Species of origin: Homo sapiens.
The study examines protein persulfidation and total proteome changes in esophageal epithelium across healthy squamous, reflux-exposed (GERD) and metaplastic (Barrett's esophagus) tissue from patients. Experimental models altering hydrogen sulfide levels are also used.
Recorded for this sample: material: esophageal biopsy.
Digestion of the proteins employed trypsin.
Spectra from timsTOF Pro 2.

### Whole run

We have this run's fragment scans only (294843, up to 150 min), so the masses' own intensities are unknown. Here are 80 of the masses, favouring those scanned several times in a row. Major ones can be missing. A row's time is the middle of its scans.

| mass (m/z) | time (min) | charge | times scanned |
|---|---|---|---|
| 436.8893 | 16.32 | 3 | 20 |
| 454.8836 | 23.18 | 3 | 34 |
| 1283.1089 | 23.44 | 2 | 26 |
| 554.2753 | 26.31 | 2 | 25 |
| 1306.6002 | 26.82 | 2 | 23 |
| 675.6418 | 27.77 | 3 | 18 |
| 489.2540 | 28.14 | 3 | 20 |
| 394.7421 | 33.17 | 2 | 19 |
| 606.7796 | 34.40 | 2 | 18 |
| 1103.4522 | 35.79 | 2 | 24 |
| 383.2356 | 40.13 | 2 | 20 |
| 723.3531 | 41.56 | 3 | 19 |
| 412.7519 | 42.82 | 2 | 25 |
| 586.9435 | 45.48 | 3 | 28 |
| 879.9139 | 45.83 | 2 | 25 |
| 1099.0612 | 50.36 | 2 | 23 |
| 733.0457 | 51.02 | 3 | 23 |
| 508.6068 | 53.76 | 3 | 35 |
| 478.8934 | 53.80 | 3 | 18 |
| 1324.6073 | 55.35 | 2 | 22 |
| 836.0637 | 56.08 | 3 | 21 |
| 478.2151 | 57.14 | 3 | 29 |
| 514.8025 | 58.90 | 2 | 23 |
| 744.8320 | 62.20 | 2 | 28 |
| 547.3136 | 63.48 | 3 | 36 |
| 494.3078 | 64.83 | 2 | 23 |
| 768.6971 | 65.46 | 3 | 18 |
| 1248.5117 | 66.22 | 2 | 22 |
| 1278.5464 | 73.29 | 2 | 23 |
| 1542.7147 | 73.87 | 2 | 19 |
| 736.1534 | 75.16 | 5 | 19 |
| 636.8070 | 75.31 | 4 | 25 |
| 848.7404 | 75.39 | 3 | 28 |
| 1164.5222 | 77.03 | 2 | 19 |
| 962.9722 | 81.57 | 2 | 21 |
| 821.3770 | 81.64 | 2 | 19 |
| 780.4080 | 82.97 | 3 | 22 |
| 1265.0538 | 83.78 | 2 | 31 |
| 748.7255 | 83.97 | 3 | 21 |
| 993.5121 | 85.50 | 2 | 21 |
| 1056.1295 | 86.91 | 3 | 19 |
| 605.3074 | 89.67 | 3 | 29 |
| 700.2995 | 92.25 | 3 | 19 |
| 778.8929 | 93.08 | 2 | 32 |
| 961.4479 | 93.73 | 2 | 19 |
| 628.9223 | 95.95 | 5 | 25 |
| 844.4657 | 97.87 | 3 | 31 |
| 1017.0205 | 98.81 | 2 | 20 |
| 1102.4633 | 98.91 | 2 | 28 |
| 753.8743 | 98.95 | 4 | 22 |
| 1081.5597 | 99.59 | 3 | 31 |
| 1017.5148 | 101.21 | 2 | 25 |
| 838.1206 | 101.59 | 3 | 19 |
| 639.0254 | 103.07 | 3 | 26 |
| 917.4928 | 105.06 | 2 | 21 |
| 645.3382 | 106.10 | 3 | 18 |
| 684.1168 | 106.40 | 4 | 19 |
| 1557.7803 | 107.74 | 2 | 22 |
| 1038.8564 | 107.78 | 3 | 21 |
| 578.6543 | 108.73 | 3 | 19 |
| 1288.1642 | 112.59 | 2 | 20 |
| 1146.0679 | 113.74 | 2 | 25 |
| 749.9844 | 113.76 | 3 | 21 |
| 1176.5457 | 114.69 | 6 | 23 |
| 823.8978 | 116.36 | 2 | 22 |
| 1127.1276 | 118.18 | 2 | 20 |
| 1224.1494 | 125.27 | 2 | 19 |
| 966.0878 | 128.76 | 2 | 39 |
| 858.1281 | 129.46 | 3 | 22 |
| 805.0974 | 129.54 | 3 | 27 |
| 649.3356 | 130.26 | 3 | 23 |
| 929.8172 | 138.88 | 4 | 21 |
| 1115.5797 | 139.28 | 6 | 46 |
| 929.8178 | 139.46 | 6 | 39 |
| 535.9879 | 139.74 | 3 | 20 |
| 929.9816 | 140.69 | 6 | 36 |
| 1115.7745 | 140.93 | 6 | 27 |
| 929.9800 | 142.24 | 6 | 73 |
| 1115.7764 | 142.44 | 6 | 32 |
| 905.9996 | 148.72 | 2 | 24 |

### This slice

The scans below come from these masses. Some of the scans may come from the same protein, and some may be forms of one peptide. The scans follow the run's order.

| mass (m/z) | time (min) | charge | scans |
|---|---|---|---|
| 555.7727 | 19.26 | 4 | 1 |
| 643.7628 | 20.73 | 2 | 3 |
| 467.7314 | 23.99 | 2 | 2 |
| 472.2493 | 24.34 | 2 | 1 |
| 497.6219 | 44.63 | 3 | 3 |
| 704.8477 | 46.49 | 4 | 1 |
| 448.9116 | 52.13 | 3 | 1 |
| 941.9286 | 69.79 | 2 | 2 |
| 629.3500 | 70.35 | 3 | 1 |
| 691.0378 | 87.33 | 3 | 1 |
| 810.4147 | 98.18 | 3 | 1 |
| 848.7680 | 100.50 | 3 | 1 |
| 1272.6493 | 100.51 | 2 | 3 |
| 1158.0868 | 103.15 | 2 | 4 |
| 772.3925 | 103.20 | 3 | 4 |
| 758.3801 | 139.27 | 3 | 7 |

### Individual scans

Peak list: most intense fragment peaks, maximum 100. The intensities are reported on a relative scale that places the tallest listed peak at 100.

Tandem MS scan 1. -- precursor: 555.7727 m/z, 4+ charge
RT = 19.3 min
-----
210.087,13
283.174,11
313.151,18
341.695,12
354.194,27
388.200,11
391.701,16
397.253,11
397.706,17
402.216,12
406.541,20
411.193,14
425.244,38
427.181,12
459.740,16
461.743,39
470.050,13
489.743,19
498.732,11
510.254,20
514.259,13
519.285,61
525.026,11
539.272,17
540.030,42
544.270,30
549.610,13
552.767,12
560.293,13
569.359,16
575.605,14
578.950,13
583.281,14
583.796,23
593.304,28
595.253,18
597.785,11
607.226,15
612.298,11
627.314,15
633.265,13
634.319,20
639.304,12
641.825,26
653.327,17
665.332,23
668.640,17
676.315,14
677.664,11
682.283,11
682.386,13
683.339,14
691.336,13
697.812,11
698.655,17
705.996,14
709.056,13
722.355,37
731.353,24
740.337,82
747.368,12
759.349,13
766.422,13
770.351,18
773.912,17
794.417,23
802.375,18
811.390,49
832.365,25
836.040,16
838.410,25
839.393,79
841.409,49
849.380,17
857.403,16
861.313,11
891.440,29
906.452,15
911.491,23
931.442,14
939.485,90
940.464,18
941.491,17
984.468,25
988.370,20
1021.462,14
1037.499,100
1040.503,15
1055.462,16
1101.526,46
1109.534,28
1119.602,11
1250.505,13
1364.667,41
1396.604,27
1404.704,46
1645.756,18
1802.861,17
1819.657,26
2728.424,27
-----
Fragment matches:
313.151	y5 2+
341.695	b7 2+
397.253	a5
411.193	y7-H2O 2+
425.244	b5
461.743	b9-NH3 2+
510.254	b10-NH3 2+
583.281	b11-H2O 2+
682.386	b7
691.336	b13 2+
740.337	y6
839.393	y7
911.491	a9
939.485	b9
940.464	y8
1037.499	y9
1364.667	b13-NH3
1802.861	b17-NH3
Rank 1: KAGPAKEQEPM(ox)PTVDSHEPR
Reliability: 90%
Close rivals: nothing close
Source protein: Jupiter microtubule associated homolog 2 (JPT2, Q9H910)

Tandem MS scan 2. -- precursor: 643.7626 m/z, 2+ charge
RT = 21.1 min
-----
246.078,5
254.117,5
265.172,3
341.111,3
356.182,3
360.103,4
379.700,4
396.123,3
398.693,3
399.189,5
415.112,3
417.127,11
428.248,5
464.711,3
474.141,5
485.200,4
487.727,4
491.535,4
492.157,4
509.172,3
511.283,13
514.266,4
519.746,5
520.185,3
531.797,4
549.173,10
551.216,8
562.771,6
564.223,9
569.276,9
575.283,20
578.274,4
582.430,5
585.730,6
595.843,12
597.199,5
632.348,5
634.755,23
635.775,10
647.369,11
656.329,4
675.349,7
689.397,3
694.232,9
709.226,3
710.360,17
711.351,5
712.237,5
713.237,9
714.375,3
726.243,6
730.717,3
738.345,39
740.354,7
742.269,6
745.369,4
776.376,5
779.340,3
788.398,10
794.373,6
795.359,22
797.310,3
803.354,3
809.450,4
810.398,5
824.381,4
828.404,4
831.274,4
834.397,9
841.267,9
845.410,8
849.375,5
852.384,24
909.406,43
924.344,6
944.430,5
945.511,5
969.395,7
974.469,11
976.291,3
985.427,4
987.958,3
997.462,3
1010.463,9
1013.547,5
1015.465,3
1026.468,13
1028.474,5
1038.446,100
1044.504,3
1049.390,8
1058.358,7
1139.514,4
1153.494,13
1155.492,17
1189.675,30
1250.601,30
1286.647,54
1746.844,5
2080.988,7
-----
Fragment matches:
360.103	y3-H2O
417.127	y4-H2O
428.248	b4
474.141	y5-H2O
492.157	y5
511.283	b5-CH4SO
549.173	y6
575.283	b5
634.755	precursor-H2O 2+
694.232	y7-H2O
712.237	y7
738.345	b6
795.359	b7
841.267	y8-H2O
845.410	b9-CH4SO
852.384	b8
909.406	b9
1038.446	b10
Rank 1: KLADM(ox)YGGGEDD
Reliability: 99%
Close rivals: nothing close
Source protein: Cadherin-1 (CDH1, P12830) (or a close relative)

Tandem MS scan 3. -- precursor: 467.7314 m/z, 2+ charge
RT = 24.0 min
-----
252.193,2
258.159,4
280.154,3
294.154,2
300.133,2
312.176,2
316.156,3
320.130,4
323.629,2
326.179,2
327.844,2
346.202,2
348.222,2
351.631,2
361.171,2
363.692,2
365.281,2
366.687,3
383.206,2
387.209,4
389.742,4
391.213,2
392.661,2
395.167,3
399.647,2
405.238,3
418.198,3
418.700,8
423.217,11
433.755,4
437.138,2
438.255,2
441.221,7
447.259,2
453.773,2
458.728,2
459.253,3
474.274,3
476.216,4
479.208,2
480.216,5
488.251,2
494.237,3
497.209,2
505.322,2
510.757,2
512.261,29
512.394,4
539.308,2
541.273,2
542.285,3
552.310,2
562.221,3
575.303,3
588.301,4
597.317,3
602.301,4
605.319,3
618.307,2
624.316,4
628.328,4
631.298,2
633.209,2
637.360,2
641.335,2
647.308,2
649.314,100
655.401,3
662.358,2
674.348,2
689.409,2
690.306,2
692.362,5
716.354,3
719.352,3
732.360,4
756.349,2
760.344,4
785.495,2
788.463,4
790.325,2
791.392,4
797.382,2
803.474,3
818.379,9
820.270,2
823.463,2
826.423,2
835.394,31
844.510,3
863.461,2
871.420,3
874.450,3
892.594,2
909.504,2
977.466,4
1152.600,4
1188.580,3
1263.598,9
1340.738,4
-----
Fragment matches:
258.159	a2
312.176	y2
316.156	y5-H2O 2+
418.198	y6 2+
423.217	b3
441.221	y3
458.728	precursor-H2O 2+
512.261	y4
631.298	y5-H2O
649.314	y5
732.360	a6
760.344	b6
818.379	y6-NH3
835.394	y6
Rank 1: VWHAEHR
Reliability: 99%
Close rivals: nothing close
Source protein: Ezrin (EZR, P15311)

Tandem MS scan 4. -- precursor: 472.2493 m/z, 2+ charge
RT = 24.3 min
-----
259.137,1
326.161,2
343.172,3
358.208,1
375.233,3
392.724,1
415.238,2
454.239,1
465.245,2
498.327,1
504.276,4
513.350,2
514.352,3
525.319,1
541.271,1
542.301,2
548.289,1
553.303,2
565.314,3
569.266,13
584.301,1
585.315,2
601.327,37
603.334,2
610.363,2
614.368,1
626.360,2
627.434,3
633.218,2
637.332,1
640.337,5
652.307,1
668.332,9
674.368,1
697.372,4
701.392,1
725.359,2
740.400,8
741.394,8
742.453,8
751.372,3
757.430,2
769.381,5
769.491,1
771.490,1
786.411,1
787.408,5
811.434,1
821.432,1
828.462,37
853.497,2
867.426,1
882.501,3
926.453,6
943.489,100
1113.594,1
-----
Fragment matches:
259.137	y2-NH3
326.161	b6-NH3 2+
343.172	b3
358.208	y3-NH3
375.233	y3
454.239	ARPE internal
504.276	y4
541.271	a5
569.266	b5
584.301	y5-NH3
601.327	y5
640.337	a6
668.332	b6
740.400	y6-NH3
751.372	b7-H2O
757.430	y6
769.381	b7
811.434	y7-NH3
828.462	y7
943.489	precursor
Rank 1: DARPEVTR
Reliability: 99%
Close rivals: nothing close
Source protein: Cadherin-1 (CDH1, P12830)

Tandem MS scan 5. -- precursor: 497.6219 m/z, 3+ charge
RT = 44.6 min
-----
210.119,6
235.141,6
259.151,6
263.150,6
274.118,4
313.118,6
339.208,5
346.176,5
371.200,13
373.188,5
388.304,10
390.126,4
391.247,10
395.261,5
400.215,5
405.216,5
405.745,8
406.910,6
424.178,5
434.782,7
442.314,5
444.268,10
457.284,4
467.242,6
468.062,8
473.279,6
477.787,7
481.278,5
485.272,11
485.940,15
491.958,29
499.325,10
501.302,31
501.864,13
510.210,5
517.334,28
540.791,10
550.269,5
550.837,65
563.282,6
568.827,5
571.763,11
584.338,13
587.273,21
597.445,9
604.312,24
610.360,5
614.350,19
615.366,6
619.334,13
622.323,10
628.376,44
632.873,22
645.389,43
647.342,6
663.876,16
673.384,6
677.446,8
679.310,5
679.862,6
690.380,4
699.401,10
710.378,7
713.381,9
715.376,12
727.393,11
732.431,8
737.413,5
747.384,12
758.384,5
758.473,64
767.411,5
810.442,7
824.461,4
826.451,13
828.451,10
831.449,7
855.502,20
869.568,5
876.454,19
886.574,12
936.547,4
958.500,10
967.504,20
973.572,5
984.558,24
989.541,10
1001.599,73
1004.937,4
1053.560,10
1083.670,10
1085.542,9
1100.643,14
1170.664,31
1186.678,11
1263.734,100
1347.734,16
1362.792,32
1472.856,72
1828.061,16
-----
Fragment matches:
373.188	b3-H2O
434.782	y7-H2O 2+
485.272	DKLQ internal
491.958	precursor-NH3 3+
499.325	y4-H2O
501.302	y8 2+
517.334	y4
550.837	y9 2+
587.273	b5-H2O
628.376	y5-NH3
645.389	y5
663.876	b11-H2O 2+
673.384	y11-NH3 2+
715.376	b6-H2O
758.473	y6
828.451	b7-H2O
886.574	y7
984.558	y8-NH3
1001.599	y8
1085.542	b9-H2O
1263.734	y10
1362.792	y11
Rank 1: QVYVDKLQELKK
Reliability: 99%
Close rivals: nothing close
Source protein: Heat shock 70 kDa protein 4L (HSPA4L, O95757)

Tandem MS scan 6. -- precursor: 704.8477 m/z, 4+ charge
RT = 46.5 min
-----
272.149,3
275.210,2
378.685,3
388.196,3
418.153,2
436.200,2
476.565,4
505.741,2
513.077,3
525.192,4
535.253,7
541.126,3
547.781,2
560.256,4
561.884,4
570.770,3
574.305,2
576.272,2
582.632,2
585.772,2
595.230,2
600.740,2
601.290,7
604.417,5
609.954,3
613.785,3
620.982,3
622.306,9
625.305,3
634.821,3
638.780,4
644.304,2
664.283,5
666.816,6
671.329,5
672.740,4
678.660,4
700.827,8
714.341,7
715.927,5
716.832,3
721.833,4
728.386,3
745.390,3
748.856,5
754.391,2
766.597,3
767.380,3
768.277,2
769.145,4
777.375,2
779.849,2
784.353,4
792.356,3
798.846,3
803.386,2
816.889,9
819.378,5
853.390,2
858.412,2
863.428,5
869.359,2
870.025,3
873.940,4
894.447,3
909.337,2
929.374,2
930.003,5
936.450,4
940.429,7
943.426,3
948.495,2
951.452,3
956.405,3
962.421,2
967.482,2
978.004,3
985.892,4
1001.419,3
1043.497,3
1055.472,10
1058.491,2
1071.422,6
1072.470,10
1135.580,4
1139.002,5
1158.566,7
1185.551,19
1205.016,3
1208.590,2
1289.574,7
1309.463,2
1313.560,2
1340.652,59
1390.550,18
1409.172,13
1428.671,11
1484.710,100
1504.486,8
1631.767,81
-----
Fragment matches:
418.153	ESSN internal
436.200	b9 2+
476.565	y13 3+
613.785	y11-NH3 2+
622.306	y11 2+
666.816	b13 2+
714.341	y13 2+
784.353	b8
853.390	b9-H2O
940.429	b10-H2O
943.426	b19-NH3 2+
1072.470	b11
1185.551	b12
1340.652	y12
1484.710	y14
1631.767	y15
Rank 1: AM(ox)KPPGGESSNLFGSPEEATPSSRPNR
Reliability: 90%
Close rivals: nothing close
Source protein: Jupiter microtubule associated homolog 2 (JPT2, Q9H910)

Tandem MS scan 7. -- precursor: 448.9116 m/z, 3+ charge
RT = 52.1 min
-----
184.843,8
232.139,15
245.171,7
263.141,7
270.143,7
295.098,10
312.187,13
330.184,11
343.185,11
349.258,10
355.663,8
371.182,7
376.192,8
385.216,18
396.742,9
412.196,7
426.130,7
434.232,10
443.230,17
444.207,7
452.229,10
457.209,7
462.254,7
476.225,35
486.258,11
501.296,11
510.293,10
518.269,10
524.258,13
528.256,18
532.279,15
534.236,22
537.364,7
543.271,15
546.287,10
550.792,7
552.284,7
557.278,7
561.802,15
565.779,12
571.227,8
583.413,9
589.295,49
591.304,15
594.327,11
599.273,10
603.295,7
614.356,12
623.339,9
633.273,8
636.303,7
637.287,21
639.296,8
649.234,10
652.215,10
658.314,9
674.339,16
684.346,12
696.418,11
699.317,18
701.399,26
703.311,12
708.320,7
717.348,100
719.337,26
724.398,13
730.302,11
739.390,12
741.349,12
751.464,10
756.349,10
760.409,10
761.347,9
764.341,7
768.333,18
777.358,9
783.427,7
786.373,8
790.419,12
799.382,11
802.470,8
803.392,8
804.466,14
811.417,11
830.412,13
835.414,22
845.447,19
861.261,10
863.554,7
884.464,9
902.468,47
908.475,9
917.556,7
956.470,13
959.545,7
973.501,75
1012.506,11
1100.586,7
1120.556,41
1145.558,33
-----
Fragment matches: nothing assigned
Rank 1: no peptide assigned
Several fragments fit a peptide of similar m/z: LIFAGKQLEDGR (3+), giving y2 232.139, y5 589.295, y6 717.348, y7 845.447, y8 902.468, y9 973.501

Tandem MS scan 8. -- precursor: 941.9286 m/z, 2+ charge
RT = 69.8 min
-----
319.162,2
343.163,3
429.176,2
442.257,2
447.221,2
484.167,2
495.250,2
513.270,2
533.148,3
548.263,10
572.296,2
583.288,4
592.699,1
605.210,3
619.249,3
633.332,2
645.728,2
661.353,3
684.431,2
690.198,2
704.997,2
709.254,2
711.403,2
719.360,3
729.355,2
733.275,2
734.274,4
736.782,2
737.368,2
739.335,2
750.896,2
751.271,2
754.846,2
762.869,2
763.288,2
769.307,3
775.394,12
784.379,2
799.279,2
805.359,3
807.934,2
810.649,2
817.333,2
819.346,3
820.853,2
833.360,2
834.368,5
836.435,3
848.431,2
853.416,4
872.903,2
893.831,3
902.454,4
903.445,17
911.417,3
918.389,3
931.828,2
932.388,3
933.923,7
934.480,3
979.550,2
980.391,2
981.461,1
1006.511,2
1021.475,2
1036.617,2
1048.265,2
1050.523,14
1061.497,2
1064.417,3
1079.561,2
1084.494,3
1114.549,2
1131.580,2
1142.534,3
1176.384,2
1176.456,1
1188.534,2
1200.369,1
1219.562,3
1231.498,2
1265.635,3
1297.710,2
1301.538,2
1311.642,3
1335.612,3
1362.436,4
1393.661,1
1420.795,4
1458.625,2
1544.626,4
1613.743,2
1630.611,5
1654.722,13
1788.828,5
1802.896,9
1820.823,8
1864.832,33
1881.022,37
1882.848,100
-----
Fragment matches:
319.162	y3
343.163	b3
447.221	y4
548.263	y5
619.249	b5
661.353	y6
734.274	b6
775.394	y7
819.346	y14-NH3 2+
903.445	y8
980.391	b8
1050.523	y9
1131.580	y10-H2O
1335.612	b11
1393.661	y12
1654.722	y14
1882.848	precursor
Rank 1: VENM(ox)EDVFQNLTQDGK
Reliability: 99%
Close rivals: nothing close
Source protein: Calpain-14 (CAPN14, A8MX76)

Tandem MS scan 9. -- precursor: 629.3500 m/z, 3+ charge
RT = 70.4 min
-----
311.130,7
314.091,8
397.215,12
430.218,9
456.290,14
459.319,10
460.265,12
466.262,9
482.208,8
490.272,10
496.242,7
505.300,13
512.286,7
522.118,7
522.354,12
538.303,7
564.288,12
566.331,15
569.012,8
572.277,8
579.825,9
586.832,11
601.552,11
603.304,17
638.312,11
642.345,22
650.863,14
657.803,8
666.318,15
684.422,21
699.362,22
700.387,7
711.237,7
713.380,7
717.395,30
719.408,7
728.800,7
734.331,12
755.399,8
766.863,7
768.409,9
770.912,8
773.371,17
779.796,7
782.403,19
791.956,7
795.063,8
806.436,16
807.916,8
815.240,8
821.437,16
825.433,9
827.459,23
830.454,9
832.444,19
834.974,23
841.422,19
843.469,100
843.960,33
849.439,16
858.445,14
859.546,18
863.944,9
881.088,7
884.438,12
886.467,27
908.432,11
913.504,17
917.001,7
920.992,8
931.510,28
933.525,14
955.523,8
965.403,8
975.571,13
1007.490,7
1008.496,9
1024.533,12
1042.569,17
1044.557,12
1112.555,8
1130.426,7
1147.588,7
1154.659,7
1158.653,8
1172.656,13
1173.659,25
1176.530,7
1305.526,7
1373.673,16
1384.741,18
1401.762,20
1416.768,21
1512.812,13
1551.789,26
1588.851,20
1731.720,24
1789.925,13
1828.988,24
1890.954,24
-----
Fragment matches:
466.262	y8 2+
586.832	y10 2+
642.345	y11-NH3 2+
650.863	y11 2+
717.395	y6
806.436	y14-NH3 2+
827.459	b8
843.469	y15 2+
913.504	y8-H2O
931.510	y8
955.523	b9
1154.659	y10-H2O
1172.656	y10
1384.741	y12-NH3
1401.762	y12
Rank 1: SIGNLTQLQTLNVKDNK
Reliability: 90%
Close rivals: nothing close
Source protein: E3 ubiquitin-protein ligase LRSAM1 (LRSAM1, Q6UWE0)

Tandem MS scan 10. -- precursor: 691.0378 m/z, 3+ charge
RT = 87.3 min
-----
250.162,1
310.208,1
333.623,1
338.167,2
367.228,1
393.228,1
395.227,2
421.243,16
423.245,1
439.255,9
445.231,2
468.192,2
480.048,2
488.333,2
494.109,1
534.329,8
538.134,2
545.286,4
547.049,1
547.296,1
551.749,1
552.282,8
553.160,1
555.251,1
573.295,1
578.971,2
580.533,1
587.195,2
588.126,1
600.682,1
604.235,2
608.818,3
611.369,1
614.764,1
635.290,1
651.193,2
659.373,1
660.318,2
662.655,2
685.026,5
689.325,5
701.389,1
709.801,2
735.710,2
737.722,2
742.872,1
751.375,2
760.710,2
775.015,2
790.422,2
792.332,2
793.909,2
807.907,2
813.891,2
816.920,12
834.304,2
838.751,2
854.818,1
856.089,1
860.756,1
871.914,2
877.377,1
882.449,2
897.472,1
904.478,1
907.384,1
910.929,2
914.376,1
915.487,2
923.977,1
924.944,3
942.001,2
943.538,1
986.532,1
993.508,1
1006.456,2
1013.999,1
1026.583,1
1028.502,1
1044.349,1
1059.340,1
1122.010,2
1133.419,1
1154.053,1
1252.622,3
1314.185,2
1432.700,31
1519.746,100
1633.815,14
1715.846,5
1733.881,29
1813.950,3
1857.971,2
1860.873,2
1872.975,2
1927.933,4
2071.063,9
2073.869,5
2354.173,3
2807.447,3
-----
Fragment matches:
310.208	a3
421.243	b4-H2O
439.255	b4
534.329	b5-H2O
552.282	y9 2+
608.818	y10 2+
685.026	precursor-H2O 3+
751.375	y13-H2O 2+
807.907	y14-H2O 2+
816.920	y14 2+
923.977	y16 2+
1432.700	y12
1519.746	y13
1733.881	y15
Rank 1: (pyro)-QLLTLSSELSQARDENKR
Reliability: 90%
Close rivals: nothing close
Source protein: Ezrin (EZR, P15311)

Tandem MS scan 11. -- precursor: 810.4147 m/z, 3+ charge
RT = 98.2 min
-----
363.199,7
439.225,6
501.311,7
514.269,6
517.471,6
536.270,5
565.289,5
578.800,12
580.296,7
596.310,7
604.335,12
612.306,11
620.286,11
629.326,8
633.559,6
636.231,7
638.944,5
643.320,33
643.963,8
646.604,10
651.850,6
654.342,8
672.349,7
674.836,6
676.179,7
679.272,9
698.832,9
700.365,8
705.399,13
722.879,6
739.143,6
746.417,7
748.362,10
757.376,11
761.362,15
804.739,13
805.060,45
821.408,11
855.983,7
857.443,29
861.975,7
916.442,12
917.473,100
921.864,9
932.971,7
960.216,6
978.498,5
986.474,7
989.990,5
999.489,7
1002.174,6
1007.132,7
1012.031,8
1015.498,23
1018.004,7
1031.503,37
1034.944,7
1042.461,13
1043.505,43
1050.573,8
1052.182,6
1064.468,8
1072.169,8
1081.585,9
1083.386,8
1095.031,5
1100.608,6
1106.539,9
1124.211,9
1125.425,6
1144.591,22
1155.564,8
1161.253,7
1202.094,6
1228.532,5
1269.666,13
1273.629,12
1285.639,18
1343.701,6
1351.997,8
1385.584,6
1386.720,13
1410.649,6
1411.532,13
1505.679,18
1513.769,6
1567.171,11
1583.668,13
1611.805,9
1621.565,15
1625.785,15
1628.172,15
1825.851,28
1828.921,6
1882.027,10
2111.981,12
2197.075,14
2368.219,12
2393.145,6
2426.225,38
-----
Fragment matches:
363.199	y3
578.800	b9 2+
604.335	y6
643.320	b10 2+
654.342	b5-H2O
672.349	b5
705.399	y7
748.362	b12-NH3 2+
804.739	precursor-NH3 3+
857.443	b7
917.473	y9
932.971	b16-H2O 2+
1031.503	y10
1043.505	b8
1144.591	y11
1273.629	y12
1285.639	b10
1386.720	y13
1825.851	b15
Rank 1: IWRDTANWLEINPDTGAISTR
Reliability: 99%
Close rivals: nothing close
Source protein: Cadherin-1 (CDH1, P12830)

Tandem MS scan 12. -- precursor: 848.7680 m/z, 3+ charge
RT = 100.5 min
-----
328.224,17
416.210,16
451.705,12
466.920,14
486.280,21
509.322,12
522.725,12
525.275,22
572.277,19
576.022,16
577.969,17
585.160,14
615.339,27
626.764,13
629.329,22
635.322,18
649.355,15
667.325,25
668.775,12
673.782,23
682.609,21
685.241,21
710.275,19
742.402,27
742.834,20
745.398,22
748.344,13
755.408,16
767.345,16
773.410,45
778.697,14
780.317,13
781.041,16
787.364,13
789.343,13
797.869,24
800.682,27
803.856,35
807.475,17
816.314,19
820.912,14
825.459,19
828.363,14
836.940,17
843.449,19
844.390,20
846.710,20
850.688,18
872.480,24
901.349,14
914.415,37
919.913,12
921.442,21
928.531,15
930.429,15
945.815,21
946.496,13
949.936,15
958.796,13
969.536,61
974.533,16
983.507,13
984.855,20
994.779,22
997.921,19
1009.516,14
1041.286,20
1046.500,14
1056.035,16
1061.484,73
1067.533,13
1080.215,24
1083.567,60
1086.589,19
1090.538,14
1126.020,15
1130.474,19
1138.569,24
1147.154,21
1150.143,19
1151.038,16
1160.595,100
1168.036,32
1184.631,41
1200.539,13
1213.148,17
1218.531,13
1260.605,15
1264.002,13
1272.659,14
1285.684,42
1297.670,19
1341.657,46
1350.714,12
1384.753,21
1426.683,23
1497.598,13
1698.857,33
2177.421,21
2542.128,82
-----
Fragment matches:
328.224	b3
416.210	VTTN internal
742.402	y14 2+
755.408	y7-H2O
773.410	y7
872.480	y8
914.415	b9
969.536	y9
1061.484	b10
1083.567	y10
1184.631	y11
1285.684	y12
1384.753	y13
Rank 1: TILNDDGGQFVVTTNPVNNDGILK
Reliability: 90%
Close rivals: nothing close
Source protein: Cadherin-1 (CDH1, P12830)

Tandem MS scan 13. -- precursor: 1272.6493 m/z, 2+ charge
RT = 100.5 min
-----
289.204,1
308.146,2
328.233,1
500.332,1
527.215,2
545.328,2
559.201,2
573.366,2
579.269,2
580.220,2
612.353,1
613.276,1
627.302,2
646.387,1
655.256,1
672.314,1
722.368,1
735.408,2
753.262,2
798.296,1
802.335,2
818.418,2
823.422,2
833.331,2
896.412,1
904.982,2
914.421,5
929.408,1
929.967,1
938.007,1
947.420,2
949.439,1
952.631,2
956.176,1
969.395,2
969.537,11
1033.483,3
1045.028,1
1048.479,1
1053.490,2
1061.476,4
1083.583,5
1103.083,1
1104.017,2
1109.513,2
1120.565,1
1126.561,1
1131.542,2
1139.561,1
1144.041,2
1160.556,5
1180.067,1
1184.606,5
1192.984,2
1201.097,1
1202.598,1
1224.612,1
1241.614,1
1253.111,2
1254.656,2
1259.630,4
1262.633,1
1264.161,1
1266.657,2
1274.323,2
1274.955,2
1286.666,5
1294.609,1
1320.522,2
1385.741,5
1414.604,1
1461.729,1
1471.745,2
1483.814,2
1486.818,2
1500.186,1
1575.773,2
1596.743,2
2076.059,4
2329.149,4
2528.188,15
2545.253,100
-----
Same neutral mass as scan 12, in a different charge state and at about the same time. The peaks in common include scan 12's b9, b10, y9, y10 and y11.
Fragment matches:
545.328	y5
672.314	b6
896.412	b9-H2O
914.421	b9
969.537	y9
1061.476	b10
1083.583	y10
1160.556	b11
1184.606	y11
1241.614	b12-H2O
1259.630	b12
1264.161	precursor-NH3 2+
1461.729	b14
1483.814	y14
1575.773	b15
Rank 1: TILNDDGGQFVVTTNPVNNDGILK
Reliability: 90%
Close rivals: nothing close
Source protein: Cadherin-1 (CDH1, P12830)

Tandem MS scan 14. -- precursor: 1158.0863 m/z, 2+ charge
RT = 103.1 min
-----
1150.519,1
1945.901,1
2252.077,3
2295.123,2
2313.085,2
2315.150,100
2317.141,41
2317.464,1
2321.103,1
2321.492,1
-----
Fragment matches: nothing assigned
Rank 1: YLPRPANPDEIGNFIDENLK
Reliability: 60%
Close rivals: nothing close
Source protein: Cadherin-1 (CDH1, P12830), if the peptide is right

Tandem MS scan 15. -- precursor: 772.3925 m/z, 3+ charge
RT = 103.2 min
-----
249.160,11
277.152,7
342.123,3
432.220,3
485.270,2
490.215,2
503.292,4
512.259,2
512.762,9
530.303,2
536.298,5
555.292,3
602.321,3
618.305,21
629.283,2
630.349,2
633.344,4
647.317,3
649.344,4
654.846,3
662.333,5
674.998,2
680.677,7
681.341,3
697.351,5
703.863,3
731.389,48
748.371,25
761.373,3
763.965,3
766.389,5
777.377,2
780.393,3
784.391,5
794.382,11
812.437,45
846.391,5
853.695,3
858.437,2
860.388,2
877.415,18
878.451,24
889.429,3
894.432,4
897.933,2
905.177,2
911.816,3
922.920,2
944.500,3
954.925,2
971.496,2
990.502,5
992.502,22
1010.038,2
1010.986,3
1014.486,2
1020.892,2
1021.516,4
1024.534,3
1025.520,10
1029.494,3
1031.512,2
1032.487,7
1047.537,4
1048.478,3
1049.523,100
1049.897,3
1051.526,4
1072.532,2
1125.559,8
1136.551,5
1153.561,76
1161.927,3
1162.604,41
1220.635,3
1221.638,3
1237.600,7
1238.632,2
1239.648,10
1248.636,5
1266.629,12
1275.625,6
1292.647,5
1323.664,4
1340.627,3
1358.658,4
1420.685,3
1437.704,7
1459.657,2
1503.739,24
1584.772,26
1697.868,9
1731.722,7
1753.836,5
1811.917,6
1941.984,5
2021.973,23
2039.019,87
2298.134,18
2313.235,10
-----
Fragment matches:
249.160	a2
277.152	b2
432.220	IGNF internal
485.270	y4-H2O
503.292	y4
512.762	b9 2+
530.303	b4
618.305	y5
633.344	PRPANP internal
662.333	b12 2+
731.389	y6
766.389	precursor-H2O 3+
784.391	b14-NH3 2+
812.437	b7
878.451	y7
897.933	b16-H2O 2+
971.496	y17 2+
992.502	y8
1024.534	b9
1031.512	y9-H2O
1032.487	y9-NH3
1049.523	y9
1125.559	a10
1136.551	b10-NH3
1153.561	b10
1162.604	y10
1248.636	b11-H2O
1266.629	b11
1323.664	b12
1420.685	b13-NH3
1437.704	b13
1503.739	y13
1584.772	b14
1697.868	b15
1941.984	y17
2021.973	y18-NH3
2039.019	y18
Rank 1: YLPRPANPDEIGNFIDENLK
Reliability: 99%
Close rivals: nothing close
Source protein: Cadherin-1 (CDH1, P12830)

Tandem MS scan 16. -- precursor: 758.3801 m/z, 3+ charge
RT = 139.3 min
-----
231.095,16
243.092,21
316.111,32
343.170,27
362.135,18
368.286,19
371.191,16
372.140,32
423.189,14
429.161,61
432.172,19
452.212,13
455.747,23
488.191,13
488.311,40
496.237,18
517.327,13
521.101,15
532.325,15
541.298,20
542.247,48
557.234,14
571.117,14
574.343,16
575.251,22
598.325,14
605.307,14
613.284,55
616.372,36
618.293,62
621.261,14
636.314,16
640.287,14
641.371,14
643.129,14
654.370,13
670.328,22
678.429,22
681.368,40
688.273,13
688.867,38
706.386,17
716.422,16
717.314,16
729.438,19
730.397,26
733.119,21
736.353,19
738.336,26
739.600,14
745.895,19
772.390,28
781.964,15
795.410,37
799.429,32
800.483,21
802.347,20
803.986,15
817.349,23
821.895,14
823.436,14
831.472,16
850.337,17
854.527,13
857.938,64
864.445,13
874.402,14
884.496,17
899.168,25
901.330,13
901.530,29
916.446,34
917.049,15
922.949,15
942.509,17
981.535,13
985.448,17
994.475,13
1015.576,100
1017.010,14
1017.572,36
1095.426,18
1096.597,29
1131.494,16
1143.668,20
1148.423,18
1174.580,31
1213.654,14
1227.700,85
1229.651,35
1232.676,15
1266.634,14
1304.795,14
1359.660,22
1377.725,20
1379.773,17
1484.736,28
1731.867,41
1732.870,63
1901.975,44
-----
Fragment matches:
316.111	EEG internal
362.135	VM(ox)D internal
371.191	LQE internal
372.140	b3
429.161	b4
488.311	y4
542.247	b5
613.284	b6
616.372	y5
688.867	y12 2+
729.438	y6
795.410	y15 2+
800.483	y7
857.938	y17-NH3 2+
884.496	y8-NH3
901.530	y8
942.509	y19-H2O 2+
1015.576	y9
1229.651	y11
1359.660	y12-NH3
1731.867	y17
1732.870	y17 M+1
1901.975	y19
Rank 1: (ac)-AEEGIAAGGVM(ox)DVNTALQEVLK
Reliability: 99%
Close rivals: nothing close
Source protein: Small ribosomal subunit protein eS12 (RPS12, P25398)

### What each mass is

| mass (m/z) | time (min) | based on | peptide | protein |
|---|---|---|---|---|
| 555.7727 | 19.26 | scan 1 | KAGPAKEQEPM(ox)PTVDSHEPR | JPT2 |
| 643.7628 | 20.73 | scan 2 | KLADM(ox)YGGGEDD | CDH1 (or a close relative) |
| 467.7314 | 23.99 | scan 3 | VWHAEHR | EZR |
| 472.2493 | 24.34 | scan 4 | DARPEVTR | CDH1 |
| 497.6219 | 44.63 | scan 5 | QVYVDKLQELKK | HSPA4L |
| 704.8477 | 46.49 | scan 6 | AM(ox)KPPGGESSNLFGSPEEATPSSRPNR | JPT2 |
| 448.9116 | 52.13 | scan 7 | not assigned | - |
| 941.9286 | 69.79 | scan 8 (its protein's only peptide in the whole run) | VENM(ox)EDVFQNLTQDGK | CAPN14 (rests on one peptide) |
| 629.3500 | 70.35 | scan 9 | SIGNLTQLQTLNVKDNK | LRSAM1 |
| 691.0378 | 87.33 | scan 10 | (pyro)-QLLTLSSELSQARDENKR | EZR |
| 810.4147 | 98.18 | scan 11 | IWRDTANWLEINPDTGAISTR | CDH1 |
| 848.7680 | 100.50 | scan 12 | TILNDDGGQFVVTTNPVNNDGILK | CDH1 |
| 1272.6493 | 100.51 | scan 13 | TILNDDGGQFVVTTNPVNNDGILK | CDH1 |
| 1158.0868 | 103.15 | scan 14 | YLPRPANPDEIGNFIDENLK (uncertain) | CDH1, if the peptide is right |
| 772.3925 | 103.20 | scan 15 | YLPRPANPDEIGNFIDENLK | CDH1 |
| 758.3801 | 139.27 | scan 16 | (ac)-AEEGIAAGGVM(ox)DVNTALQEVLK | RPS12 |

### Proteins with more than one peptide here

- Scans 1 and 6: 2 peptides of Jupiter microtubule associated homolog 2 (JPT2, Q9H910). These scans cover residues 16-42 and 147-166 of its 190 residues.
- Scans 2, 4, 11, 12, 13 and 15: 5 peptides of Cadherin-1 (CDH1, P12830). These scans cover residues 414-437, 525-545, 777-784, 797-816 and 871-882 of its 882 residues. 1 of the peptides could also come from a close relative. Scan 14 may belong here too.
- Scans 3 and 10: 2 peptides of Ezrin (EZR, P15311). These scans cover residues 174-180 and 530-547 of its 586 residues.